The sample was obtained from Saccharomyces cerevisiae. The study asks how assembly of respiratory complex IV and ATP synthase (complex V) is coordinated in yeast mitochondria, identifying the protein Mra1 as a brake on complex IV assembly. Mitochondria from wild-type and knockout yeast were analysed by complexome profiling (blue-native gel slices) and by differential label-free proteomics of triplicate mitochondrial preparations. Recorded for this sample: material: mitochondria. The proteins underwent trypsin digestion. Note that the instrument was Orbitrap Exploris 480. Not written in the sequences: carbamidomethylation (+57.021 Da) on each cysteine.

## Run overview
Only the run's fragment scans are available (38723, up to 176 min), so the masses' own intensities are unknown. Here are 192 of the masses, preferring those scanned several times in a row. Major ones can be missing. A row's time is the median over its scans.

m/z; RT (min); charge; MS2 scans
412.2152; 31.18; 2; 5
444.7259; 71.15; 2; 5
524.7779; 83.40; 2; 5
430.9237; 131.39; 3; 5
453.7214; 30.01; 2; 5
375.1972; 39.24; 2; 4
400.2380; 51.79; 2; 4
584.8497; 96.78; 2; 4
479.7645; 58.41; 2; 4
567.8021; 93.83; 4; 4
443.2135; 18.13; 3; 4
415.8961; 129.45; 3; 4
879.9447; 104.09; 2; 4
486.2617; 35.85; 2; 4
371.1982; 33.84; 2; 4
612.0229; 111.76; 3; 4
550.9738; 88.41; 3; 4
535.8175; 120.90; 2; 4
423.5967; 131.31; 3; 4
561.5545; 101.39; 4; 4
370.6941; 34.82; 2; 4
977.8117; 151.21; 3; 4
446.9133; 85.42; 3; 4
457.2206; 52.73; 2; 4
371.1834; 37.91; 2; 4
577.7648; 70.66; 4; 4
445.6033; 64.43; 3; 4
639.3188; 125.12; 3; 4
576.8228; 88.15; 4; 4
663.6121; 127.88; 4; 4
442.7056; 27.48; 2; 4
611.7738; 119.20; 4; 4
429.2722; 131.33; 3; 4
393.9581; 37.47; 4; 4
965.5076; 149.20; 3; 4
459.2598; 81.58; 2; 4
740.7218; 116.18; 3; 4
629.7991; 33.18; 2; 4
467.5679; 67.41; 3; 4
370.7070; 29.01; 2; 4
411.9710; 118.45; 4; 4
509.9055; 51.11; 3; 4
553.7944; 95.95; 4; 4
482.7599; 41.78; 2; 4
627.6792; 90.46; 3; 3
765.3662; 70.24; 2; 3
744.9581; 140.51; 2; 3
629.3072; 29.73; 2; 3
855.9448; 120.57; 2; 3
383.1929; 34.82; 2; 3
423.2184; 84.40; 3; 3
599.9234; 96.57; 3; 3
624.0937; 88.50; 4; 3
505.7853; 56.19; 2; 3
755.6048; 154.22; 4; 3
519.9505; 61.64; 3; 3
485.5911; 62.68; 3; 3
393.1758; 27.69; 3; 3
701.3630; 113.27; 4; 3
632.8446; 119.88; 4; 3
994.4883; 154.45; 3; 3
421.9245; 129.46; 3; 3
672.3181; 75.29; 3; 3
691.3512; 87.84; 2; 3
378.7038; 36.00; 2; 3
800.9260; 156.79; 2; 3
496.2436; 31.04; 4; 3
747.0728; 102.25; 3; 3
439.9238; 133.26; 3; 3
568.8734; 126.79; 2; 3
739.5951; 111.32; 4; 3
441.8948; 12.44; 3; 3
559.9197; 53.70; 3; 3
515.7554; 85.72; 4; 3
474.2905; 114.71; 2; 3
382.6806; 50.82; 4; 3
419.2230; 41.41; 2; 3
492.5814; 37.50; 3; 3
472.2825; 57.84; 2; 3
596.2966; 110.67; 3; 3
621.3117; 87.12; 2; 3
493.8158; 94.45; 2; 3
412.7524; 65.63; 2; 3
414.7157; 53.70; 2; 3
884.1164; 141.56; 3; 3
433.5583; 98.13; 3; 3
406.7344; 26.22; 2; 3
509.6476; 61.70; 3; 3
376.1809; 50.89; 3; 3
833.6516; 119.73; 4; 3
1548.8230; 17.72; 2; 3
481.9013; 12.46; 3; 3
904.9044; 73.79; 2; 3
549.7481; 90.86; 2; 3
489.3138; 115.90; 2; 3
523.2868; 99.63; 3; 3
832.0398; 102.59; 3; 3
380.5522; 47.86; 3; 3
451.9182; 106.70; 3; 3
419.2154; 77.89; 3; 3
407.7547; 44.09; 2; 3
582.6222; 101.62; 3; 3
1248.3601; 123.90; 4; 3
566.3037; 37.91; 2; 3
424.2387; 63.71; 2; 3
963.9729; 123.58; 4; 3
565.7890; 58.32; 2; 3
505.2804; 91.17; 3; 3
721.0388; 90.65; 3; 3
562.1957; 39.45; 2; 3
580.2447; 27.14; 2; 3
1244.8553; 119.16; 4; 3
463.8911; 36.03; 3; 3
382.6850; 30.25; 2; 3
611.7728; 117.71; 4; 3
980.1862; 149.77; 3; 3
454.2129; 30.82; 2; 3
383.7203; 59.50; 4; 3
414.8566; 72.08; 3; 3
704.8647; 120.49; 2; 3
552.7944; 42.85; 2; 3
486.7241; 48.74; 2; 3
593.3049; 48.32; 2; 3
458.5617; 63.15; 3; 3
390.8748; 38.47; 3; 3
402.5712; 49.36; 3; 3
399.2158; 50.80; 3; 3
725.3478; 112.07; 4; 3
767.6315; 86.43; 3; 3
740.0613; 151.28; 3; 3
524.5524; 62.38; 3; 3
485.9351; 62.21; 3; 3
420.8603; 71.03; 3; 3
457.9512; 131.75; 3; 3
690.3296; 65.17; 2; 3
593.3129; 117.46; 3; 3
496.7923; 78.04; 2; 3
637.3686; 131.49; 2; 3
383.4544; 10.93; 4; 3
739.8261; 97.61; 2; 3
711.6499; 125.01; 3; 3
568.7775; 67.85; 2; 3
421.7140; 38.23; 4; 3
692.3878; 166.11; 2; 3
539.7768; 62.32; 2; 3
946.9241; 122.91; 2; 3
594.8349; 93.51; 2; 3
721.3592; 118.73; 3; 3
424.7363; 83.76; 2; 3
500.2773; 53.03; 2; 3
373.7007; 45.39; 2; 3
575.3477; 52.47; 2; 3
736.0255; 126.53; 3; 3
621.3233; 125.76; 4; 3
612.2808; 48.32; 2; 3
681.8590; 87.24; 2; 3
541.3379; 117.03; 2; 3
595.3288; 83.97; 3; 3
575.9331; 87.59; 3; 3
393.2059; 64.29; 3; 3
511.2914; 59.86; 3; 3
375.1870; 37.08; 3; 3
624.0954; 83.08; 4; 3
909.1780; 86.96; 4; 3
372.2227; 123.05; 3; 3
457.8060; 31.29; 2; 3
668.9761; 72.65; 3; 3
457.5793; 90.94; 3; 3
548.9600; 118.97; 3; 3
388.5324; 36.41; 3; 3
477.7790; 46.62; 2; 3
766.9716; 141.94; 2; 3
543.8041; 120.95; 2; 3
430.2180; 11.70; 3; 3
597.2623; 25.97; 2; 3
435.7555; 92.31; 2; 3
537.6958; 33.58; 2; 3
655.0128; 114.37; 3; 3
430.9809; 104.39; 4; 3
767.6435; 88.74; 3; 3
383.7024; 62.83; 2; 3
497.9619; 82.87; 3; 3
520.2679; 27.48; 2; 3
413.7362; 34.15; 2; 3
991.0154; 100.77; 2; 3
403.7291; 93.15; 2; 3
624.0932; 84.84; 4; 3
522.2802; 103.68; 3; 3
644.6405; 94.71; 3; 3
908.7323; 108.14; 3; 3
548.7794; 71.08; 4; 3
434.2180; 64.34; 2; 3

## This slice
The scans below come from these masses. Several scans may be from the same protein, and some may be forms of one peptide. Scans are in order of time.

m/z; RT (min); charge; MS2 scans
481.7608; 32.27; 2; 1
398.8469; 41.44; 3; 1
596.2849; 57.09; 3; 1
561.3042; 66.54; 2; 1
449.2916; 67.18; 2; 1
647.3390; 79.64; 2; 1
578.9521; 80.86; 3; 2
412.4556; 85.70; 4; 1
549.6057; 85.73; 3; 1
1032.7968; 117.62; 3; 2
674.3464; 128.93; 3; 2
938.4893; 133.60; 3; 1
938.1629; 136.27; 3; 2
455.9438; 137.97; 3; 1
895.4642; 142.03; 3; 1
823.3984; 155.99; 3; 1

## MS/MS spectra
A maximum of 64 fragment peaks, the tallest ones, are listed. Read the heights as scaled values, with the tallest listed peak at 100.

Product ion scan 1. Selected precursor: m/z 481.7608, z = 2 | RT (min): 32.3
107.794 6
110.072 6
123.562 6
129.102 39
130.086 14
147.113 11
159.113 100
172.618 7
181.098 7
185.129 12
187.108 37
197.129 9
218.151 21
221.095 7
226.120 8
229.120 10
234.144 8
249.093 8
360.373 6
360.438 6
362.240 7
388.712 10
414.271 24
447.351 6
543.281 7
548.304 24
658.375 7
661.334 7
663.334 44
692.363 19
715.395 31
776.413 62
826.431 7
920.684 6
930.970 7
Peak assignments: 129.102 y1-H2O, 130.086 y1-NH3, 147.113 y1, 159.113 a2, 187.108 b2, 229.120 LD internal, 234.144 y2, 362.240 y3, 388.712 y7 2+, 548.304 y5, 663.334 y6, 776.413 y7
Proposed peptide: SVLDADKSK - 99%
From: D-lactate dehydrogenase [cytochrome] 1, mitochondrial (DLD1, P32891)

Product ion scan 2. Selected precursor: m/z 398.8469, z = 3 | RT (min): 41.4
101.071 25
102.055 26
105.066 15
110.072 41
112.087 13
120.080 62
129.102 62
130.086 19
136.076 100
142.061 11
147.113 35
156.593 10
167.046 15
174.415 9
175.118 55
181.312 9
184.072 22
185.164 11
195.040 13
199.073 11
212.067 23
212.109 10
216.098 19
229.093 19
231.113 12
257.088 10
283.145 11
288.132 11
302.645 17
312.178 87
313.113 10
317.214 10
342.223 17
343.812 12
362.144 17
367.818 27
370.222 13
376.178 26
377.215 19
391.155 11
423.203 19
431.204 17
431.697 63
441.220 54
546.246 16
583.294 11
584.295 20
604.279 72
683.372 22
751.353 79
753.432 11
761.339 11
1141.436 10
Peak assignments: 101.071 Q immonium, 102.055 E immonium, 110.072 H immonium, 112.087 R-NH3 immonium, 120.080 F immonium, 136.076 Y immonium, 156.593 y2 2+, 175.118 y1, 212.067 b2-NH3, 212.109 y3-H2O 2+, 216.098 SQ internal, 229.093 b2, 288.132 a3, 302.645 y4 2+, 312.178 y2, 376.178 y5 2+, 423.203 y3-H2O, 431.204 y6-H2O 2+, 431.697 y6-NH3 2+, 441.220 y3, 604.279 y4, 751.353 y5
Proposed peptide: NNSQFYEHR - 99%
From: Magnesium transporter MRS2, mitochondrial (MRS2, Q01926)

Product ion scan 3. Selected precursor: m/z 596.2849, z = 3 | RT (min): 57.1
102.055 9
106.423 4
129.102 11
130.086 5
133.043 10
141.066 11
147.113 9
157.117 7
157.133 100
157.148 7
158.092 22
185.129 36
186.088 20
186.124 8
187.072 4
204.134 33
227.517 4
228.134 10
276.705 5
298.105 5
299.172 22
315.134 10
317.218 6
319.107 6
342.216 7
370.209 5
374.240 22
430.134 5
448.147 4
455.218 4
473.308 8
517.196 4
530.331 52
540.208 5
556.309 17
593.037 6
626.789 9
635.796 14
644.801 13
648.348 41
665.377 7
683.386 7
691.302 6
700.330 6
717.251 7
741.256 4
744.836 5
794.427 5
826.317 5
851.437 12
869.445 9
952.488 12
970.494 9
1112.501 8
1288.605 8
Peak assignments: 102.055 E immonium, 129.102 y1-H2O, 130.086 y1-NH3, 133.043 C(cam) immonium, 147.113 y1, 157.133 a2, 158.092 NA-CO internal, 185.129 b2, 186.088 NA internal, 186.124 y2-H2O, 187.072 EG internal, 204.134 y2, 228.134 LN internal, 299.172 b3, 317.218 y3, 319.107 GTC internal, 342.216 a4, 370.209 b4, 374.240 y4, 448.147 EGTC internal, 473.308 y5, 530.331 y6, 635.796 y13-H2O 2+, 644.801 y13 2+, 683.386 y7, 744.836 y15 2+, 851.437 y9-H2O, 869.445 y9, 952.488 y10-H2O, 970.494 y10, 1288.605 y13
Proposed peptide: ALNAEGTCTGEH(+15.99)GVGIGK - 90%
From: D-lactate dehydrogenase [cytochrome] 1, mitochondrial (DLD1, P32891)

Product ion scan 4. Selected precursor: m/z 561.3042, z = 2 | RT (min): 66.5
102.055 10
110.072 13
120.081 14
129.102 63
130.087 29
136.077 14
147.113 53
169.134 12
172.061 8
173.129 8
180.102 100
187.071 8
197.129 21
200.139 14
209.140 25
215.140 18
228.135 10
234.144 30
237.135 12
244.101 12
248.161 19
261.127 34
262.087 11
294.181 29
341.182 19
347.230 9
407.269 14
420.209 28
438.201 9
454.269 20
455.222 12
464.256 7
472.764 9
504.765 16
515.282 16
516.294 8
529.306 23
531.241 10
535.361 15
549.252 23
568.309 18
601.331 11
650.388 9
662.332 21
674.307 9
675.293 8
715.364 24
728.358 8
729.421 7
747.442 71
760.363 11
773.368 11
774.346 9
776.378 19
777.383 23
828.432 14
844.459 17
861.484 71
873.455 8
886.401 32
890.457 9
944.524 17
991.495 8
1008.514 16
Peak assignments: 120.081 F immonium, 129.102 y1-H2O, 130.087 y1-NH3, 147.113 y1, 197.129 b2-CH4SO, 261.127 b2, 294.181 y2, 341.182 PDK internal, 407.269 y3, 454.269 PDKI internal, 455.222 NPDK internal, 472.764 y8-CH4SO 2+, 504.765 y8 2+, 529.306 prec-CH4SO 2+, 535.361 y4, 601.331 PDKIF internal, 650.388 y5, 747.442 y6, 828.432 b7, 844.459 y7-NH3, 861.484 y7, 944.524 y8-CH4SO, 991.495 y8-NH3, 1008.514 y8
Proposed peptide: IM(+15.99)NPDKIFK - 99%
From: D-lactate dehydrogenase [cytochrome] 1, mitochondrial (DLD1, P32891)

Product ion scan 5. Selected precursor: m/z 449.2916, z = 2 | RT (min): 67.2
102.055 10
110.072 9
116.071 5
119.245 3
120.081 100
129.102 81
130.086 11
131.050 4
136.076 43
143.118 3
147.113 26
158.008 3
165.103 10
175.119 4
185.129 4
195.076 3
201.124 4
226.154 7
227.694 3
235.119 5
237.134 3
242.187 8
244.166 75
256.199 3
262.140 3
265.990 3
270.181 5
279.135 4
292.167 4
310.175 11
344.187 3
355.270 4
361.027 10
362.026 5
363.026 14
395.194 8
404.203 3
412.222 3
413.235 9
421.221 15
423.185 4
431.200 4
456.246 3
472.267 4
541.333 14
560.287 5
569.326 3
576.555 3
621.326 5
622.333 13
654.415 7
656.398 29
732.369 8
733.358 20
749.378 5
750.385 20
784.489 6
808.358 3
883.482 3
Peak assignments: 129.102 y1-H2O, 130.086 y1-NH3, 147.113 y1, 226.154 y2-H2O, 242.187 b2, 244.166 y2, 355.270 b3, 654.415 b6, 656.398 y6, 784.489 y7
Proposed peptide: IKLAIDPK - 98%
From: D-lactate dehydrogenase [cytochrome] 1, mitochondrial (DLD1, P32891)

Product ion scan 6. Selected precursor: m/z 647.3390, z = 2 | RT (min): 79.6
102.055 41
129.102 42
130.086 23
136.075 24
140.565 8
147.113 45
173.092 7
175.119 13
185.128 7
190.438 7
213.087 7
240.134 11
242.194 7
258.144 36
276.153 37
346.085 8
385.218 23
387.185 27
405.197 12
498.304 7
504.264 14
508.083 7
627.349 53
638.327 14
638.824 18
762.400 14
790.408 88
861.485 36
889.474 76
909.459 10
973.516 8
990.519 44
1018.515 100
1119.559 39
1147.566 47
Peak assignments: 102.055 E immonium, 129.102 y1-H2O, 130.086 y1-NH3, 136.075 Y immonium, 147.113 y1, 242.194 a2, 258.144 y2-H2O, 276.153 y2, 385.218 b3, 387.185 y3-H2O, 405.197 y3, 498.304 b4, 504.264 y4, 627.349 b5, 638.327 prec-H2O 2+, 638.824 prec-NH3 2+, 790.408 b6, 861.485 a7, 889.474 b7, 909.459 y7, 990.519 a8, 1018.515 b8, 1119.559 y9-H2O, 1147.566 b9
Proposed peptide: RLDIEYVEEK - 99%
From: Mitochondrial metal transporter 1 (MMT1, Q03218)

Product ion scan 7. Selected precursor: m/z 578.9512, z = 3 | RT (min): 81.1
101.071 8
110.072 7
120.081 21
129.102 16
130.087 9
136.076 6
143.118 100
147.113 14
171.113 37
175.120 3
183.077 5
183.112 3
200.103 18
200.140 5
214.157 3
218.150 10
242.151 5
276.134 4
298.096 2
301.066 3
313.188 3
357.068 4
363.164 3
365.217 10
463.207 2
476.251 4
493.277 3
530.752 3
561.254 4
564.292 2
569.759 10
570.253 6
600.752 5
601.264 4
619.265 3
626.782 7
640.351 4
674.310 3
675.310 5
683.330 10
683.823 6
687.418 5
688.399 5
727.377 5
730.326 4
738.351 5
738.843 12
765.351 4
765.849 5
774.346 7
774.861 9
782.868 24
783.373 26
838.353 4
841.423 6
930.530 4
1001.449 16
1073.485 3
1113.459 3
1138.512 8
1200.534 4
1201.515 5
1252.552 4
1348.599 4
Peak assignments: 101.071 Q immonium, 110.072 H immonium, 120.081 F immonium, 129.102 y1-H2O, 130.087 y1-NH3, 143.118 a2, 147.113 y1, 171.113 b2, 183.112 y3 2+, 200.103 AQ internal, 200.140 y2-H2O, 214.157 a3, 218.150 y2, 242.151 b3, 276.134 FQ internal, 298.096 HC internal, 313.188 AQL internal, 363.164 SFQ internal, 365.217 y3, 476.251 y4-NH3, 493.277 y4, 569.759 y9 2+, 626.782 y10 2+, 640.351 y5, 674.310 y11-H2O 2+, 683.330 y11 2+, 727.377 y6, 738.351 y12-H2O 2+, 738.843 y12-NH3 2+, 774.346 y13-NH3 2+, 782.868 y13 2+, 783.373 y13 2+ iso1, 841.423 y7, 1001.449 y8, 1138.512 y9, 1252.552 y10, 1348.599 y11-NH3
Proposed peptide: AVAQLNHCNSFQFAK - 99%
From: D-lactate dehydrogenase [cytochrome] 1, mitochondrial (DLD1, P32891)

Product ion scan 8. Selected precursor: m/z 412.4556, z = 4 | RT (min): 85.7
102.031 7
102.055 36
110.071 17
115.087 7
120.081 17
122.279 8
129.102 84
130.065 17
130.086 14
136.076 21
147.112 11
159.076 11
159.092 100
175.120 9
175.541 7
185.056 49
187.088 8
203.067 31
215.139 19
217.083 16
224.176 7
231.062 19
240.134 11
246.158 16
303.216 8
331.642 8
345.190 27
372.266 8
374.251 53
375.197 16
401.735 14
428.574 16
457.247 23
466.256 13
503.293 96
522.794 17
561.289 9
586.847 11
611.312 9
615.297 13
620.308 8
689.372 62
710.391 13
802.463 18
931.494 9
Peak assignments: 102.055 E immonium, 129.102 y1-H2O, 130.086 y1-NH3, 147.112 y1, 159.092 W immonium, 203.067 a2, 231.062 b2, 303.216 y2, 345.190 y5 2+, 374.251 y3, 401.735 y6 2+, 457.247 y7-H2O 2+, 466.256 y7 2+, 503.293 y4, 522.794 y8 2+, 586.847 y9 2+, 689.372 y5, 802.463 y6, 931.494 y7
Proposed peptide: DDDEKLELWEARK - 99%
From: D-lactate dehydrogenase [cytochrome] 1, mitochondrial (DLD1, P32891)

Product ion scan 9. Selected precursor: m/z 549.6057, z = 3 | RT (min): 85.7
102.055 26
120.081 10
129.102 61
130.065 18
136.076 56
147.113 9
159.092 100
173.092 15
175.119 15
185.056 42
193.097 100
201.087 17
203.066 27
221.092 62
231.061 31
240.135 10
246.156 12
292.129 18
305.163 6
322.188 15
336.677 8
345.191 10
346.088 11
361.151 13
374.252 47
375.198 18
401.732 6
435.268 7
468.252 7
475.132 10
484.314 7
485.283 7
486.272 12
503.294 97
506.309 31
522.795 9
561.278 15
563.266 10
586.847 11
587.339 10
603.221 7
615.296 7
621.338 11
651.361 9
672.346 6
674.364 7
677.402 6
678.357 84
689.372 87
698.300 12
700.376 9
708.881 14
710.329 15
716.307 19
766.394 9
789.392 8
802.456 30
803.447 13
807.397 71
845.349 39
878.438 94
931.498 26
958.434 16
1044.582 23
Same neutral mass as scan 8, at another charge and at about the same time. Recurring here: that scan's y4, y5, y5 2+, y6, y6 2+, y7, y8 2+ and y9 2+.
Peak assignments: 102.055 E immonium, 129.102 y1-H2O, 147.113 y1, 159.092 W immonium, 173.092 EA-CO internal, 201.087 EA internal, 203.066 a2, 231.061 b2, 336.677 y5-NH3 2+, 345.191 y5 2+, 346.088 b3, 374.252 y3, 401.732 y6 2+, 475.132 b4, 484.314 KLEL internal, 485.283 y4-H2O, 486.272 y4-NH3, 503.294 y4, 522.795 y8 2+, 586.847 y9 2+, 603.221 b5, 651.361 y10 2+, 672.346 y5-NH3, 689.372 y5, 698.300 b6-H2O, 708.881 y11 2+, 716.307 b6, 766.394 y12 2+, 802.456 y6, 845.349 b7, 931.498 y7, 958.434 b8, 1044.582 y8
Proposed peptide: DDDEKLELWEARK - 99%
From: D-lactate dehydrogenase [cytochrome] 1, mitochondrial (DLD1, P32891)

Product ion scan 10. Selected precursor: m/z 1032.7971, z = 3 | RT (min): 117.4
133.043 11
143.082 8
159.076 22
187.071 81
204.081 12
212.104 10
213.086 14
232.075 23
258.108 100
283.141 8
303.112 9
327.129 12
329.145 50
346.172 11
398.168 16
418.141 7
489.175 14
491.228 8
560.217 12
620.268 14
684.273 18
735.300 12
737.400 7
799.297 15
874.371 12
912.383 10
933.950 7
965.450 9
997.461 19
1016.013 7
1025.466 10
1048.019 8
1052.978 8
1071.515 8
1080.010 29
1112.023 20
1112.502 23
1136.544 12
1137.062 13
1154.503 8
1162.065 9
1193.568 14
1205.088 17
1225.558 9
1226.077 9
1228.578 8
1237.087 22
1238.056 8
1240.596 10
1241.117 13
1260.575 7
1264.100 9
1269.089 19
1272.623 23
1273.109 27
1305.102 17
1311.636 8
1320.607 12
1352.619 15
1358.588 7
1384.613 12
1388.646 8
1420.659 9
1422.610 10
Peak assignments: 133.043 C(cam) immonium, 143.082 AA internal, 159.076 a2, 187.071 b2, 204.081 AC-CO internal, 232.075 AC internal, 258.108 b3, 303.112 AAC internal, 329.145 b4, 489.175 b5, 560.217 b6, 684.273 y5, 735.300 y12-NH3 2+, 799.297 y6, 874.371 b9, 912.383 y7, 965.450 y17-CH4SO 2+, 997.461 y17 2+, 1025.466 y8, 1052.978 y18-NH3 2+, 1080.010 y19-CH4SO 2+, 1112.023 y19 2+, 1154.503 y9, 1193.568 y21-CH4SO 2+, 1225.558 y21 2+, 1237.087 y22-CH4SO 2+, 1260.575 y22-NH3 2+, 1269.089 y22 2+, 1352.619 y24-CH4SO 2+, 1384.613 y24 2+
Proposed peptide: DAAACASNLTQSGIHLNAM(+15.99)ELLDENM(+31.99)MK - 20% or DAAACASNLTQSGIHLNAM(+15.99)ELLDENMM(+31.99)K - 15% or something else - 65%
From: D-lactate dehydrogenase [cytochrome] 1, mitochondrial (DLD1, P32891), if the peptide is right

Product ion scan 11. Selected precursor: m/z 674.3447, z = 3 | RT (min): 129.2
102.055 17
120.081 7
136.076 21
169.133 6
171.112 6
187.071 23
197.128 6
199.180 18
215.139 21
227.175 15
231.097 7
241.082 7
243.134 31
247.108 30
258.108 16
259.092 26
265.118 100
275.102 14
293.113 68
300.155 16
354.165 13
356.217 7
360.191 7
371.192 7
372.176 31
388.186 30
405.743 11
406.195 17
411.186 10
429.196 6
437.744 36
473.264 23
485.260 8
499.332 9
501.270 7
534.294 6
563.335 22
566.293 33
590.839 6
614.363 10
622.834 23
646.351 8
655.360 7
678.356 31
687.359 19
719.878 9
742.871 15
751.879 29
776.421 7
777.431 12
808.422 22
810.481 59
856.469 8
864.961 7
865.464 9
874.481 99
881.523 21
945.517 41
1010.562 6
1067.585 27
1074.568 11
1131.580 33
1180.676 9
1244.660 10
Peak assignments: 102.055 a1, 136.076 Y immonium, 169.133 PV-CO internal, 171.112 LG internal, 187.071 GE internal, 197.128 PV internal, 199.180 LL-CO internal, 215.139 LE-CO internal, 227.175 LL internal, 231.097 EE-CO internal, 241.082 EE-H2O internal, 243.134 LE internal, 258.108 GEA internal, 259.092 EE internal, 265.118 a2, 275.102 b2-H2O, 293.113 b2, 300.155 ELG internal, 354.165 LEE-H2O internal, 356.217 LLE internal, 371.192 LGEA internal, 372.176 LEE internal, 388.186 b3-H2O, 405.743 y7-CH4SO 2+, 406.195 b3, 429.196 EELG internal, 437.744 y7 2+, 473.264 y8 2+, 485.260 LLEE internal, 499.332 y4-CH4SO, 501.270 b4-H2O, 534.294 y10-CH4SO 2+, 563.335 y4, 566.293 y10 2+, 590.839 y11-CH4SO 2+, 614.363 y5-CH4SO, 622.834 y11 2+, 655.360 y12-CH4SO 2+, 678.356 y5, 687.359 y12 2+, 719.878 y13-CH4SO 2+, 742.871 y13-H2O 2+, 751.879 y13 2+, 776.421 y14-CH4SO 2+, 777.431 y6, 808.422 y14 2+, 810.481 y7-CH4SO, 856.469 y7-H2O, 864.961 y15 2+, 865.464 y15 2+ iso1, 874.481 y7, 881.523 y8-CH4SO, 945.517 y8, 1010.562 y9-CH4SO, 1067.585 y10-CH4SO, 1074.568 y9, 1131.580 y10, 1244.660 y11
Proposed peptide: EYLLEELGEAPVDLM(+15.99)RK - 99%
From: D-lactate dehydrogenase [cytochrome] 1, mitochondrial (DLD1, P32891)

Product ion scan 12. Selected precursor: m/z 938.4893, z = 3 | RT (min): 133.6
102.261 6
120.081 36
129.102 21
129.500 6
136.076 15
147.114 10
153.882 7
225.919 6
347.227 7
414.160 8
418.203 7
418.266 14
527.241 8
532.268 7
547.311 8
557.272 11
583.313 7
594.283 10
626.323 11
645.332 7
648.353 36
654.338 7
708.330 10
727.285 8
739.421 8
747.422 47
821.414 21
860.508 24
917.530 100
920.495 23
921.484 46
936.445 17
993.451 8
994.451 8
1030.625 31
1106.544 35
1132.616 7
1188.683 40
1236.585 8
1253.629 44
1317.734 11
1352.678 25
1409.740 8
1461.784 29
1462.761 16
Peak assignments: 120.081 F immonium, 129.102 y1-H2O, 136.076 Y immonium, 147.114 y1, 347.227 y3, 418.266 y4, 547.311 y5, 594.283 b6, 648.353 y6, 708.330 b7, 747.422 y7, 821.414 b8, 860.508 y8, 917.530 y9, 936.445 b9, 993.451 b10, 994.451 b10 iso1, 1030.625 y10, 1106.544 b11, 1188.683 y12, 1236.585 b12-NH3, 1253.629 b12, 1317.734 y13, 1352.678 b13, 1461.784 y15
Proposed peptide: KSSAGYNLN(+0.98)GLFVGSEGTLGIVTEATVK - 99%
From: D-lactate dehydrogenase [cytochrome] 1, mitochondrial (DLD1, P32891)

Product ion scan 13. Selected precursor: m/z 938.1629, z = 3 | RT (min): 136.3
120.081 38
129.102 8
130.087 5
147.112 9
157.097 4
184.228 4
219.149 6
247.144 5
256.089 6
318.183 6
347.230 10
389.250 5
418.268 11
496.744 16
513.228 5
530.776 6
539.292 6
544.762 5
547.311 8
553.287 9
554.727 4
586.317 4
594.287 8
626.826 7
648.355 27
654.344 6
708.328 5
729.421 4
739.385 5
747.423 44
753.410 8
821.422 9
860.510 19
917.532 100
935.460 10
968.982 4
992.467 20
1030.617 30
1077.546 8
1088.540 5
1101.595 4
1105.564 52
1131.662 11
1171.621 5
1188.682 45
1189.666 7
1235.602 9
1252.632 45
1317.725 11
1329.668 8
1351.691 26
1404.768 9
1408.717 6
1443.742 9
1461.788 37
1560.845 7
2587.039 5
Compared with scan 12, the neutral mass is about 0.98 Da lighter. Recurring here: scan 12's y6, y7, y8, y9, y10, y12, y13 and y15. Moved by the same mass: that scan's b9 to 935.460, b10 to 992.467, b11 to 1105.564, b12 to 1252.632, b13 to 1351.691.
Peak assignments: 120.081 F immonium, 129.102 y1-H2O, 130.087 y1-NH3, 147.112 y1, 157.097 VG internal, 219.149 FV-CO internal, 247.144 FV internal, 318.183 GLF internal, 347.230 y3, 418.268 y4, 496.744 b10 2+, 547.311 y5, 553.287 b11 2+, 594.287 b6, 626.826 b12 2+, 648.355 y6, 708.328 b7, 729.421 y7-H2O, 739.385 b15-H2O 2+, 747.423 y7, 821.422 b8, 860.510 y8, 917.532 y9, 935.460 b9, 992.467 b10, 1030.617 y10, 1088.540 b11-NH3, 1101.595 y22-NH3 2+, 1105.564 b11, 1131.662 y11, 1188.682 y12, 1235.602 b12-NH3, 1252.632 b12, 1317.725 y13, 1351.691 b13, 1404.768 y14, 1408.717 b14, 1461.788 y15, 1560.845 y16
Proposed peptide: KSSAGYNLNGLFVGSEGTLGIVTEATVK - 99%
From: D-lactate dehydrogenase [cytochrome] 1, mitochondrial (DLD1, P32891)

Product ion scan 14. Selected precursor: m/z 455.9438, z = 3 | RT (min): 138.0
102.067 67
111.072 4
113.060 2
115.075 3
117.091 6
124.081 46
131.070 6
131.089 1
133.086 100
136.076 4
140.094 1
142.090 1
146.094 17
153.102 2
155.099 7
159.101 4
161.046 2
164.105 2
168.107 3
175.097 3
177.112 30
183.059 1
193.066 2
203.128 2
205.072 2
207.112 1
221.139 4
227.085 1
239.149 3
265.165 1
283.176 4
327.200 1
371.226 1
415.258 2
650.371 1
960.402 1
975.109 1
Peak assignments: no assignments
Proposed peptide: none found

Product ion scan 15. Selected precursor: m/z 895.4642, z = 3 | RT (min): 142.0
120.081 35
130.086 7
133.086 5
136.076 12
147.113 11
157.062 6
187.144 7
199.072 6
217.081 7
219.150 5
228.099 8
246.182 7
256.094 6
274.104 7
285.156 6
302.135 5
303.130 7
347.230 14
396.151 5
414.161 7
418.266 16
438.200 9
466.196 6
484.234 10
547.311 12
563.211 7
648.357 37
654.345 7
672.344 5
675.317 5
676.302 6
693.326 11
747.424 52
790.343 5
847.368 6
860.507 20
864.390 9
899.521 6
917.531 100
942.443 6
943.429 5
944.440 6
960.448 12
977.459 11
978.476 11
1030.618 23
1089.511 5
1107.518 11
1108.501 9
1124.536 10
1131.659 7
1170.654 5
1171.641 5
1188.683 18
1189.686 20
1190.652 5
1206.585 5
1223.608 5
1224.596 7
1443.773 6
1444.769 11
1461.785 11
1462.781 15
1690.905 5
Against scan 13, the neutral mass is about 128.10 Da lighter. Shared peaks include scan 13's y6, y7, y8, y9, y10, y11, y12 and y15. Shifted by that mass: that scan's b6 to 466.196 (b5 here), b8 to 693.326 (b7 here), b10 to 864.390 (b9 here), b11 to 977.459 (b10 here), b12 to 1124.536 (b11 here).
Peak assignments: 120.081 F immonium, 130.086 y1-NH3, 136.076 Y immonium, 147.113 y1, 157.062 b2-H2O, 199.072 SE-H2O internal, 217.081 SE internal, 228.099 b3-H2O, 246.182 y2, 256.094 GSE-H2O internal, 274.104 GSE internal, 285.156 LNG internal, 302.135 TEA internal, 303.130 b4, 347.230 y3, 418.266 y4, 438.200 a5, 466.196 b5, 547.311 y5, 563.211 b6-NH3, 648.357 y6, 675.317 b7-H2O, 676.302 b7-NH3, 693.326 b7, 747.424 y7, 790.343 b8-NH3, 847.368 b9-NH3, 860.507 y8, 864.390 b9, 899.521 y9-H2O, 917.531 y9, 960.448 b10-NH3, 977.459 b10, 1030.618 y10, 1107.518 b11-NH3, 1124.536 b11, 1131.659 y11, 1188.683 y12, 1189.686 y12 iso1, 1206.585 b12-NH3, 1223.608 b12, 1443.773 y15-H2O, 1444.769 y15-NH3, 1461.785 y15, 1462.781 y15 iso1, 1690.905 y17-NH3
Proposed peptide: SSAGYNLNGLFVGSEGTLGIVTEATVK - 99%
From: D-lactate dehydrogenase [cytochrome] 1, mitochondrial (DLD1, P32891)

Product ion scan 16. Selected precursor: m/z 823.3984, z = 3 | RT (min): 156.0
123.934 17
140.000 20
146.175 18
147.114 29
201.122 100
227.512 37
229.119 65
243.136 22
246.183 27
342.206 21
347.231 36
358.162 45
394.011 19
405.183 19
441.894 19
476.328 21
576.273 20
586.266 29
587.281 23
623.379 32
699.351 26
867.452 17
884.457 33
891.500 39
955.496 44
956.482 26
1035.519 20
Peak assignments: 147.114 y1, 201.122 a2, 229.119 b2, 243.136 EL internal, 246.183 y2, 342.206 b3, 347.231 y3, 358.162 LDE internal, 623.379 y5, 699.351 b6, 884.457 y7, 891.500 y8-CH4SO, 955.496 y8
Proposed peptide: DLLDELLENDDDLANM(+15.99)YLTVK - 99%
From: Magnesium transporter MRS2, mitochondrial (MRS2, Q01926)

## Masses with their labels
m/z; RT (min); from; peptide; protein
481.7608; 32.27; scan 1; SVLDADKSK; DLD1
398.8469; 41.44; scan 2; NNSQFYEHR; MRS2
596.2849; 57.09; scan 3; ALNAEGTCTGEH(+15.99)GVGIGK; DLD1
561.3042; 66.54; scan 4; IM(+15.99)NPDKIFK; DLD1
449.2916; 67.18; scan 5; IKLAIDPK; DLD1
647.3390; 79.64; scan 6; RLDIEYVEEK; MMT1
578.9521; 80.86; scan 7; AVAQLNHCNSFQFAK; DLD1
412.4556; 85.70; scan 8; DDDEKLELWEARK; DLD1
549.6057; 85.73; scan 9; DDDEKLELWEARK; DLD1
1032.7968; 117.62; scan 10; DAAACASNLTQSGIHLNAM(+15.99)ELLDENM(+31.99)MK (only a guess); DLD1, if the peptide is right
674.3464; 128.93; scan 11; EYLLEELGEAPVDLM(+15.99)RK; DLD1
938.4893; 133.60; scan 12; KSSAGYNLN(+0.98)GLFVGSEGTLGIVTEATVK; DLD1
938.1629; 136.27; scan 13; KSSAGYNLNGLFVGSEGTLGIVTEATVK; DLD1
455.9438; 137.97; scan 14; not assigned; -
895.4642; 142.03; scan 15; SSAGYNLNGLFVGSEGTLGIVTEATVK; DLD1
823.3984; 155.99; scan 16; DLLDELLENDDDLANM(+15.99)YLTVK; MRS2

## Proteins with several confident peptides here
- Scans 1, 3, 4, 5, 7, 8, 9, 11, 12, 13 and 15: 9 peptides of D-lactate dehydrogenase [cytochrome] 1, mitochondrial (DLD1, P32891). These scans cover residues 296-323, 410-437, 442-450, 523-540, 542-566 and 568-576 of its 587 residues. Scan 10 may belong here too.
- Scans 2 and 16: 2 peptides of Magnesium transporter MRS2, mitochondrial (MRS2, Q01926). These scans cover residues 165-173 and 235-255 of its 470 residues.